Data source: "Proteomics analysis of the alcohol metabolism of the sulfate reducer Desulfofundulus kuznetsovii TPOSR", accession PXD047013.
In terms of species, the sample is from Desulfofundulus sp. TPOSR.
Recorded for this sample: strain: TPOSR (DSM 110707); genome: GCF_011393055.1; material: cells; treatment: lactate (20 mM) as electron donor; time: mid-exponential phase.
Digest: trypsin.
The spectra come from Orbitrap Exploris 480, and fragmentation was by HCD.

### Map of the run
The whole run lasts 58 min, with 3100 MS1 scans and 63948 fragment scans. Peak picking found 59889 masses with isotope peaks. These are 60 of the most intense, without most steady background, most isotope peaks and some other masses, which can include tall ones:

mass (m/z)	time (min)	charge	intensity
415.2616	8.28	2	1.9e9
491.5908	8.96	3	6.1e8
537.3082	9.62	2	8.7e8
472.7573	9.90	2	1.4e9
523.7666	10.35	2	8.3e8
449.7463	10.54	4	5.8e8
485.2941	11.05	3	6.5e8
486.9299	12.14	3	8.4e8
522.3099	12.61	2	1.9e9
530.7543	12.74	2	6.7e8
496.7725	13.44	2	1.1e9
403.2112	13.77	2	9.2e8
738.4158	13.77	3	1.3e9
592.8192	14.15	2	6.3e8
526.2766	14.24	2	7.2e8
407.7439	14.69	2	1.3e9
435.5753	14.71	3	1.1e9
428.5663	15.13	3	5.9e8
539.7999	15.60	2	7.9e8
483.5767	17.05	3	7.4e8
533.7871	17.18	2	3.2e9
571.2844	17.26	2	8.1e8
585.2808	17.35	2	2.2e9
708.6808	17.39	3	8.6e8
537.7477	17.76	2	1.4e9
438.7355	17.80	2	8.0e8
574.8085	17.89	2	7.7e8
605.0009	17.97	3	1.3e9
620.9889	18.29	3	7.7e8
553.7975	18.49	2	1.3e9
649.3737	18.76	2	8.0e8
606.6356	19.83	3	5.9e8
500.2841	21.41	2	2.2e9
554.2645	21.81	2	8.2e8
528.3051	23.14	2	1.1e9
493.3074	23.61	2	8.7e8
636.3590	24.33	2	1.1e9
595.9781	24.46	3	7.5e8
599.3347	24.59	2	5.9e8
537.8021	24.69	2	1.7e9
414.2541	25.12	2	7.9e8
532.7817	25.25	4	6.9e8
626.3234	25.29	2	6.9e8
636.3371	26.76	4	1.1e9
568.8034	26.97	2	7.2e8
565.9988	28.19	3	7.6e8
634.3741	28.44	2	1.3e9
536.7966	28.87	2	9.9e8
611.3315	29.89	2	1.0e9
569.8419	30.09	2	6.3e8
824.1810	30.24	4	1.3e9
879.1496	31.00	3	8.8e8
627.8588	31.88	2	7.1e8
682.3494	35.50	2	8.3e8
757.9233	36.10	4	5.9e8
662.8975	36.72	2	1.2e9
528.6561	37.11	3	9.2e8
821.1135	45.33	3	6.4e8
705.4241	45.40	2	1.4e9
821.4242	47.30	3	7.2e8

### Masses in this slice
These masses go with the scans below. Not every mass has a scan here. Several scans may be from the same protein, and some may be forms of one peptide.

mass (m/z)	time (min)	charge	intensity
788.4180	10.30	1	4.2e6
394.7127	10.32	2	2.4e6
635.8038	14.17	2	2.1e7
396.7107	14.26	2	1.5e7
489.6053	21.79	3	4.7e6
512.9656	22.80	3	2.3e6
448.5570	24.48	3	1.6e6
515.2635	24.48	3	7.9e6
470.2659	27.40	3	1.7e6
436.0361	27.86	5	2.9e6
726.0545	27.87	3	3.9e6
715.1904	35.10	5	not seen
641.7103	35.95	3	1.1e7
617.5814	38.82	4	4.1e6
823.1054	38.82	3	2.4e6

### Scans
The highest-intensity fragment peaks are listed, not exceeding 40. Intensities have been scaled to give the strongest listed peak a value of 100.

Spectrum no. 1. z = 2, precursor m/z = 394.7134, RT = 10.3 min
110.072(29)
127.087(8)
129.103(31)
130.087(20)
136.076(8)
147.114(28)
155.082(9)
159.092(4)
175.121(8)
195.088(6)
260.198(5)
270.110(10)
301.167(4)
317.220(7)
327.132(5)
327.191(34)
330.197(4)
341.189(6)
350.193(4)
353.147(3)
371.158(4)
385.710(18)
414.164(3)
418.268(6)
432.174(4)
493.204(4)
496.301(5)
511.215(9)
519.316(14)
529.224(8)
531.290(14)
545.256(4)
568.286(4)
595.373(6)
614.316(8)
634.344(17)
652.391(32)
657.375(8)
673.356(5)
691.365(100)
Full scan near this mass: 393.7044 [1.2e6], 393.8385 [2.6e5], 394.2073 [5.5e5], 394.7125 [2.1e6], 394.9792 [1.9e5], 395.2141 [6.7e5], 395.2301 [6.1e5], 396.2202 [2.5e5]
Assigned peaks: y1 at 147.114; y2 at 260.198; y3 at 317.220; y4 at 418.268; y5 at 519.316; y6 at 634.344; y7 at 691.365; b2 at 155.082; b3 at 270.110; b4 at 371.158; b6 at 529.224; y1-H2O at 129.103; y1-NH3 at 130.087; y7-H2O at 673.356; b4-H2O at 353.147; b6-H2O at 511.215; a2 at 127.087; prec-H2O++ at 385.710
First choice: PGDTTGIK (99%)
Source protein: DRTGG domain-containing protein (SAMN02745219_01242, A0A1M6EMC6, Desulfofundulus thermosubterraneus)

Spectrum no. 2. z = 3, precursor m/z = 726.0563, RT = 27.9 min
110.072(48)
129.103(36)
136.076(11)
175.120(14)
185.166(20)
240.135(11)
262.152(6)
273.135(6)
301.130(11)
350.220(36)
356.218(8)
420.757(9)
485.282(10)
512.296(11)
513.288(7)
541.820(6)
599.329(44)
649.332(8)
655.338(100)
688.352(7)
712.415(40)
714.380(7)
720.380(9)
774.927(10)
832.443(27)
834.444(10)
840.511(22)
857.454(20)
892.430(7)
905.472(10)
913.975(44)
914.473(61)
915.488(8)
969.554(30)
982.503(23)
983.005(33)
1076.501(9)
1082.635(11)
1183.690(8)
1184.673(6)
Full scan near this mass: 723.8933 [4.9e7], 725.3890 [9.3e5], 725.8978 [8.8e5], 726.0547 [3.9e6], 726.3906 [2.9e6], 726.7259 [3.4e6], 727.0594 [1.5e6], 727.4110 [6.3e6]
Assigned peaks: y1 at 175.120; y2 at 262.152; y4 at 512.296; y5 at 599.329; y6 at 712.415; y7 at 840.511; y7++ at 420.757; y8 at 969.554; y8++ at 485.282; y9 at 1082.635; y9++ at 541.820; y10 at 1183.690; y13++ at 774.927; y14++ at 832.443; y15++ at 913.975; y16++ at 982.503; y16+++ at 655.338; b3 at 350.220; b4 at 513.288; b7 at 892.430; y15-NH3++ at 905.472; b9-H2O at 1076.501; a2 at 185.166; prec-NH3+++ at 720.380; HY-CO internal at 273.135; HY internal at 301.130; Imm-H at 110.072; Imm-Y at 136.076; y15++ iso1 at 914.473; y16++ iso1 at 983.005
First choice: LVHYDTYTTIEKISHLSR (99%)
Source protein: DRTGG domain-containing protein (SAMN02745219_01242, A0A1M6EMC6, Desulfofundulus thermosubterraneus)

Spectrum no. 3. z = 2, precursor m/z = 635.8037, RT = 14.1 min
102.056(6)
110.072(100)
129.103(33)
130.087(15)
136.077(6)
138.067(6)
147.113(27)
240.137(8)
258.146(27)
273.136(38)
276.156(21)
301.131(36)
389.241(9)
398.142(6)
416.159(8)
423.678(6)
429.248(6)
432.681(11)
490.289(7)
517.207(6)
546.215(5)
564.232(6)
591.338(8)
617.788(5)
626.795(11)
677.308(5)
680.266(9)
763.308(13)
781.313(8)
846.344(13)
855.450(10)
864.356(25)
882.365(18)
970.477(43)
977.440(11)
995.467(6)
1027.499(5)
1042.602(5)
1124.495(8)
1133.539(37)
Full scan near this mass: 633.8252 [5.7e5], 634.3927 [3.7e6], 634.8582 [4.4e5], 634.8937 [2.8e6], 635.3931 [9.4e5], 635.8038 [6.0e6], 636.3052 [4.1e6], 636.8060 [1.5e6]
Assigned peaks: y1 at 147.113; y2 at 276.156; y3 at 389.241; y4 at 490.289; y5 at 591.338; y7 at 855.450; y8 at 970.477; y9 at 1133.539; b2 at 301.131; b3 at 416.159; b4 at 517.207; b5 at 680.266; b6 at 781.313; b7 at 882.365; b9 at 1124.495; y1-H2O at 129.103; y1-NH3 at 130.087; y2-H2O at 258.146; b6-H2O at 763.308; b7-H2O at 864.356; b7-H2O++ at 432.681; b8-H2O at 977.440; a2 at 273.136; prec-H2O++ at 626.795; Imm-E at 102.056; Imm-H at 110.072; Imm-Y at 136.077
First choice: HYDTYTTIEK (99%)
Source protein: DRTGG domain-containing protein (SAMN02745219_01242, A0A1M6EMC6, Desulfofundulus thermosubterraneus)

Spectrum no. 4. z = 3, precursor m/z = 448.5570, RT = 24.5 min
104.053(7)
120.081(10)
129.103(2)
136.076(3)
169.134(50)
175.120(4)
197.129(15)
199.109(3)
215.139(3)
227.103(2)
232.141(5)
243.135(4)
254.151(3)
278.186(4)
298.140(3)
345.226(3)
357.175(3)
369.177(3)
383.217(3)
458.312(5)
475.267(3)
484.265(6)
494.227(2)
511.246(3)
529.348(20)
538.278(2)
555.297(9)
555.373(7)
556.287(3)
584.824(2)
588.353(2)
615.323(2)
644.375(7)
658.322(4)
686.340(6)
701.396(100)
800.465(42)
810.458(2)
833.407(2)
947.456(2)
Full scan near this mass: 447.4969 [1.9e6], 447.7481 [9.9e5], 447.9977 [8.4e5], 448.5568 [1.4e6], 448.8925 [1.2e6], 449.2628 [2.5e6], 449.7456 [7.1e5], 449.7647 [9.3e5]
Assigned peaks: y1 at 175.120; y3 at 383.217; y4 at 484.265; y5 at 555.297; y6 at 686.340; y7 at 833.407; y8 at 947.456; b2 at 227.103; b3 at 298.140; b5 at 511.246; b6 at 658.322; y5-NH3 at 538.278; b5-NH3 at 494.227; a2 at 199.109; Imm-M at 104.053; Imm-F at 120.081
First choice: PEAVNFMATHAR (99%)
Source protein: Riboflavin biosynthesis protein RibBA (ribBA, A0A1M6KFX9, Desulfofundulus thermosubterraneus)

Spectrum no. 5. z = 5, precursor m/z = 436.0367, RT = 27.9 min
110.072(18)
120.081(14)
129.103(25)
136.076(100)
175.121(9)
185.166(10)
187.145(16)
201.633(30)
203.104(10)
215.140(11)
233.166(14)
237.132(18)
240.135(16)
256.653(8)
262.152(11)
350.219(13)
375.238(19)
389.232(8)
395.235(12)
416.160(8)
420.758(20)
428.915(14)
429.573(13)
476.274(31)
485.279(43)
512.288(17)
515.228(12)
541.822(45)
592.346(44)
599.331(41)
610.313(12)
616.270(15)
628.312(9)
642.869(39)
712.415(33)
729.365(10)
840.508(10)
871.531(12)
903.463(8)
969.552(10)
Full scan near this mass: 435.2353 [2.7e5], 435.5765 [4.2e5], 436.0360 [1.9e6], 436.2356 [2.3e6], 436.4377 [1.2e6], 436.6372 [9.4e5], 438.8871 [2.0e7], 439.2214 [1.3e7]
The same neutral mass as scan 2, in a different charge state and at about the same time. Shared peaks include that scan's y2, y5, y6, y7, y7++, y8, y8++ and y9++.
Assigned peaks: y1 at 175.121; y2 at 262.152; y3 at 375.238; y4++ at 256.653; y5 at 599.331; y6 at 712.415; y7 at 840.508; y7++ at 420.758; y8 at 969.552; y8++ at 485.279; y9++ at 541.822; y10++ at 592.346; y10+++ at 395.235; y11++ at 642.869; y11+++ at 428.915; b3 at 350.219; b5 at 628.312; b6 at 729.365; y8-H2O++ at 476.274; a2 at 185.166; TI-CO internal at 187.145; TT internal at 203.104; TI internal at 215.140; HYD internal at 416.160; VHYD internal at 515.228; Imm-H at 110.072; Imm-Y at 136.076
First choice: LVHYDTYTTIEKISHLSR (99%)
Source protein: DRTGG domain-containing protein (SAMN02745219_01242, A0A1M6EMC6, Desulfofundulus thermosubterraneus)

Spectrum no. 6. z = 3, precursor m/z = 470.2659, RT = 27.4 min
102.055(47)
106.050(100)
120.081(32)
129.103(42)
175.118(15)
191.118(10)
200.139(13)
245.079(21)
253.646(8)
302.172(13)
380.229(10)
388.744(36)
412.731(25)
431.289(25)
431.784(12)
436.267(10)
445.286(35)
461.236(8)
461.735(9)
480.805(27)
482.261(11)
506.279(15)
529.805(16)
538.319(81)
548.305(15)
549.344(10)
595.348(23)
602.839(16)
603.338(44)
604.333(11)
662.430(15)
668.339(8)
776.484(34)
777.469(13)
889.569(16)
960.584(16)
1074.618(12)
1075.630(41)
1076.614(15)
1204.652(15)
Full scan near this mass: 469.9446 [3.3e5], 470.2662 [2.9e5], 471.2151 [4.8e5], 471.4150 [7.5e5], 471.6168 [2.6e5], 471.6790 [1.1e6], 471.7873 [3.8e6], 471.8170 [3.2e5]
Assigned peaks: y1 at 106.050; b4 at 436.267; b6 at 662.430; b7 at 776.484; b7++ at 388.744; b8 at 889.569; b8++ at 445.286; b9++ at 480.805; b10 at 1075.630; b10++ at 538.319; b11++ at 602.839; b7-NH3++ at 380.229; b10-NH3++ at 529.805; DE internal at 245.079; Imm-E at 102.055
First choice: KLGHLLNIADEVS (99%)
Source protein: Riboflavin biosynthesis protein RibBA (ribBA, A0A1M6KFX9, Desulfofundulus thermosubterraneus)

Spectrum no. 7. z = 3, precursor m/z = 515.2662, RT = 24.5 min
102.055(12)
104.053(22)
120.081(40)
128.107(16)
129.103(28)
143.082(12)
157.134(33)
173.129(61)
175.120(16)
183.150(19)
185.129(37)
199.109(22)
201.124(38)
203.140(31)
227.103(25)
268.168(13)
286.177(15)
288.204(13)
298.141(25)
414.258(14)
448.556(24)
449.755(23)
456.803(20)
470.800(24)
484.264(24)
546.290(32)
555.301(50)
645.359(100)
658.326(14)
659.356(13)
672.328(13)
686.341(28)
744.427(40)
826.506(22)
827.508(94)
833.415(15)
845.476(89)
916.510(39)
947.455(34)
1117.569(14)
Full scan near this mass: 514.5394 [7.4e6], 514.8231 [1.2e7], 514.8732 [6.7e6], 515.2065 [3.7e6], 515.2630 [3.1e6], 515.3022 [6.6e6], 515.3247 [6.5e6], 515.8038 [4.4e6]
Relative to scan 4, the neutral mass is about 200.13 Da heavier. The two peak together, so the shorter may have broken off the longer in the ion source. Recurring here: scan 4's y1, y4, y5, y6, y7 and y8.
Assigned peaks: y1 at 175.120; y4 at 484.264; y5 at 555.301; y6 at 686.341; y7 at 833.415; y8 at 947.455; y10 at 1117.569; y12++ at 672.328; y12+++ at 448.556; b2 at 201.124; a2 at 173.129; PEA internal at 298.141; Imm-E at 102.055; Imm-M at 104.053; Imm-F at 120.081
First choice: VTPEAVNFMATHAR (99%)
Source protein: Riboflavin biosynthesis protein RibBA (ribBA, A0A1M6KFX9, Desulfofundulus thermosubterraneus)

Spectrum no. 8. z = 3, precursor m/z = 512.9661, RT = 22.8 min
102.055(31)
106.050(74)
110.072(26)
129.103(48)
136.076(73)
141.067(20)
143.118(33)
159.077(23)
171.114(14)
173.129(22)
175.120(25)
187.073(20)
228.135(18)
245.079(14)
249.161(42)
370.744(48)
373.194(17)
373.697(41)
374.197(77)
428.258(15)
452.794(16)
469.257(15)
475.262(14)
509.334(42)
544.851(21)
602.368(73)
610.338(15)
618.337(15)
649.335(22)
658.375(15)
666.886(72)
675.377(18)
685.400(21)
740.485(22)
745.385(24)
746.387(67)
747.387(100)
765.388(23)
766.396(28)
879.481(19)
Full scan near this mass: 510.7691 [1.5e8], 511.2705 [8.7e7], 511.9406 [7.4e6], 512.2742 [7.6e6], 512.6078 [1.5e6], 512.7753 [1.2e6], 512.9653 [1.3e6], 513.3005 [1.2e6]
Relative to scan 6, this peptide measures about 128.10 Da heavier. Shared peaks include scan 6's y1. Moved by the same mass, divided by the ion's charge: that scan's b7++ to 452.794 (b8++ here), b8++ to 509.334 (b9++ here), b9++ to 544.851 (b10++ here), b10++ to 602.368 (b11++ here), b11++ to 666.886 (b12++ here).
Assigned peaks: y1 at 106.050; b2++ at 129.103; b8++ at 452.794; b9++ at 509.334; b10++ at 544.851; b11++ at 602.368; b12++ at 666.886; b12-NH3++ at 658.375; Imm-E at 102.055; Imm-H at 110.072
First choice: KKLGHLLNIADEVS (99%)
Source protein: Riboflavin biosynthesis protein RibBA (ribBA, A0A1M6KFX9, Desulfofundulus thermosubterraneus)

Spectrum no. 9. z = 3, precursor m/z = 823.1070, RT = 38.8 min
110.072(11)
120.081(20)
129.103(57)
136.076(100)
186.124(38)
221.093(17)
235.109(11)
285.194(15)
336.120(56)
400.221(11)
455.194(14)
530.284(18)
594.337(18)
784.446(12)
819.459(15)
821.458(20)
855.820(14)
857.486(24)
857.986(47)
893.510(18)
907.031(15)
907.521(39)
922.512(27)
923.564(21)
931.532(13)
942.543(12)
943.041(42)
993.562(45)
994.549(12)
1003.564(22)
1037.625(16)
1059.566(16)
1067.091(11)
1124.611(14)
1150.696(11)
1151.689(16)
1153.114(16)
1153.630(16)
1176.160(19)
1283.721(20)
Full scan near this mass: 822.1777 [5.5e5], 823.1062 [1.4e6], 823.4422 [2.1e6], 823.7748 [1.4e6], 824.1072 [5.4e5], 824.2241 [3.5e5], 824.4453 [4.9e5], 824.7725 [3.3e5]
Assigned peaks: y10 at 1037.625; y11 at 1150.696; y16++ at 857.486; y17++ at 907.031; y18++ at 942.543; b2 at 221.093; b3 at 336.120; y1-H2O at 129.103; Imm-H at 110.072; Imm-F at 120.081; Imm-Y at 136.076; y16++ iso1 at 857.986
First choice: YGDFTAVAYESLLDGKGHLALVK (90%)
Source protein: Riboflavin biosynthesis protein RibBA (ribBA, A0A1M6KFX9, Desulfofundulus thermosubterraneus)
Probable co-eluting peptide: GKVDTLITIPNDRLLQVIDKHTSIVEAFR, charge 4, m/z 823.72; its peaks: b2 at 186.124; b3 at 285.194; b4 at 400.221; y7 at 821.458; y8 at 922.512; y9 at 1059.566

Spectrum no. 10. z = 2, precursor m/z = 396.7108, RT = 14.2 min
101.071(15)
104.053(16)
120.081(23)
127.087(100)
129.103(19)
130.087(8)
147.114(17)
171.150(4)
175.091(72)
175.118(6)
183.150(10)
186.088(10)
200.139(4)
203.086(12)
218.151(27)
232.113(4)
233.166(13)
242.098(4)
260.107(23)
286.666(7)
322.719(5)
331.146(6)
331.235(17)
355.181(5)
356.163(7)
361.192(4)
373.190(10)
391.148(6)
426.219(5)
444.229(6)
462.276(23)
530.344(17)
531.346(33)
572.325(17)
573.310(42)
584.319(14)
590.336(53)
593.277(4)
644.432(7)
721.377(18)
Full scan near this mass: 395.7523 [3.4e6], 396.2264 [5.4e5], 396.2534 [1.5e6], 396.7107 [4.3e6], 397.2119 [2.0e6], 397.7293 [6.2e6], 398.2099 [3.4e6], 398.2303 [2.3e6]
Assigned peaks: y1 at 147.114; y2 at 218.151; y3 at 331.235; y4 at 462.276; y5 at 590.336; y6 at 721.377; y6++ at 361.192; b2 at 203.086; b3 at 331.146; y1-H2O at 129.103; y1-NH3 at 130.087; y2-H2O at 200.139; y5-NH3 at 573.310; a2 at 175.091; MQ-CO internal at 232.113; MQ internal at 260.107; QMI internal at 373.190; MQM internal at 391.148; QMIA internal at 444.229; Imm-Q at 101.071; Imm-M at 104.053
First choice: AMQMIAK (99%)
Source protein: Riboflavin biosynthesis protein RibBA (ribBA, A0A1M6KFX9, Desulfofundulus thermosubterraneus)

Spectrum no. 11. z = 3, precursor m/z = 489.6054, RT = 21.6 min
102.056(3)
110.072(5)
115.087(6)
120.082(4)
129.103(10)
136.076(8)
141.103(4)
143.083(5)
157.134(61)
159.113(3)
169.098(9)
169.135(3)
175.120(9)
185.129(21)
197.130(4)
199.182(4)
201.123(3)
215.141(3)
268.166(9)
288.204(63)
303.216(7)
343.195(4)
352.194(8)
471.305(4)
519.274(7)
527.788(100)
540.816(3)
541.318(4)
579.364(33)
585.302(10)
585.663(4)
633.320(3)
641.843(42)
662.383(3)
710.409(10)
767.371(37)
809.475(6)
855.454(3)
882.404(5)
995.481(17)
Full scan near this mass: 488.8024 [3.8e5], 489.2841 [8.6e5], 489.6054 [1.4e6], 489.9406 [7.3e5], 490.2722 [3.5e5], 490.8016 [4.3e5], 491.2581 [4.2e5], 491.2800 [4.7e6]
Assigned peaks: y1 at 175.120; y2 at 288.204; y9++ at 527.788; y10++ at 585.302; y11++ at 641.843; b2 at 185.129; y9-NH3++ at 519.274; a2 at 157.134; PA-CO internal at 141.103; PA internal at 169.098; Imm-E at 102.056
First choice: AILDPATRPEDLR (90%)
Source protein: Riboflavin biosynthesis protein RibBA (ribBA, A0A1M6KFX9, Desulfofundulus thermosubterraneus)

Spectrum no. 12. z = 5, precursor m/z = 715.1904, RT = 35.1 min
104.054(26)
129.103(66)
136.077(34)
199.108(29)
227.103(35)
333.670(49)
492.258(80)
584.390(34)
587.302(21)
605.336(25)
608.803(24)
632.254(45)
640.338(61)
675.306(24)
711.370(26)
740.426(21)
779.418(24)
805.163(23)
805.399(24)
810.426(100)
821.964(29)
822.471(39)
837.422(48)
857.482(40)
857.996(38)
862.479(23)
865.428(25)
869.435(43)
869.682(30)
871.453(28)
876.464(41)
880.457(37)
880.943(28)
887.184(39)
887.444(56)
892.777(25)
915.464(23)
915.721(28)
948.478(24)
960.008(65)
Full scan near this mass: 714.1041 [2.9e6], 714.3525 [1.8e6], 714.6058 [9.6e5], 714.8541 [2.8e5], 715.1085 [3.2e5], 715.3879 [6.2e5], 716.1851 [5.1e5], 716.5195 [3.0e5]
Assigned peaks: y14++ at 740.426; y15++ at 821.964; y16++ at 857.482; b6++ at 333.670; b7 at 779.418; b8 at 876.464; b16++ at 880.457; b16+++ at 587.302; y1-H2O at 129.103; b16-H2O++ at 871.453; Imm-Y at 136.077; y15++ iso1 at 822.471
First choice: RVDSAHLPTKYGDFTAVAYESLLDGKGHLALVK (60%)
Source protein: Riboflavin biosynthesis protein RibBA (ribBA, A0A1M6KFX9, Desulfofundulus thermosubterraneus), if the peptide is right

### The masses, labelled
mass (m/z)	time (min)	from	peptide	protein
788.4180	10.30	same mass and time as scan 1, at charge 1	PGDTTGIK	DRTGG domain-containing protein (A0A1M6EMC6)
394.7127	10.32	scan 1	PGDTTGIK	DRTGG domain-containing protein (A0A1M6EMC6)
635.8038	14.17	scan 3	HYDTYTTIEK	DRTGG domain-containing protein (A0A1M6EMC6)
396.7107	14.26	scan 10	AMQMIAK	ribBA
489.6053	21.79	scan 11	AILDPATRPEDLR	ribBA
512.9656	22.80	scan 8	KKLGHLLNIADEVS	ribBA
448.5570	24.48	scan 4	PEAVNFMATHAR	ribBA
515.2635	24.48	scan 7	VTPEAVNFMATHAR	ribBA
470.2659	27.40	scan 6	KLGHLLNIADEVS	ribBA
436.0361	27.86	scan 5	LVHYDTYTTIEKISHLSR	DRTGG domain-containing protein (A0A1M6EMC6)
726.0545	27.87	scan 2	LVHYDTYTTIEKISHLSR	DRTGG domain-containing protein (A0A1M6EMC6)
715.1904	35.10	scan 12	RVDSAHLPTKYGDFTAVAYESLLDGKGHLALVK (uncertain)	ribBA, if the peptide is right
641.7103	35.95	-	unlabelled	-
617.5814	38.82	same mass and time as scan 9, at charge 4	YGDFTAVAYESLLDGKGHLALVK	ribBA
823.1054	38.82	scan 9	YGDFTAVAYESLLDGKGHLALVK	ribBA

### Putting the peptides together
- Scans 1, 2, 3 and 5: 3 peptides of DRTGG domain-containing protein (SAMN02745219_01242, A0A1M6EMC6, Desulfofundulus thermosubterraneus). These scans cover residues 301-318 and 322-329 of its 349 residues.
- Scans 4, 6, 7, 8, 9, 10 and 11: 7 peptides of Riboflavin biosynthesis protein RibBA (ribBA, A0A1M6KFX9, Desulfofundulus thermosubterraneus). These scans cover residues 42-55, 111-123, 219-241, 278-284 and 392-405 of its 405 residues. Scan 12 may belong here too.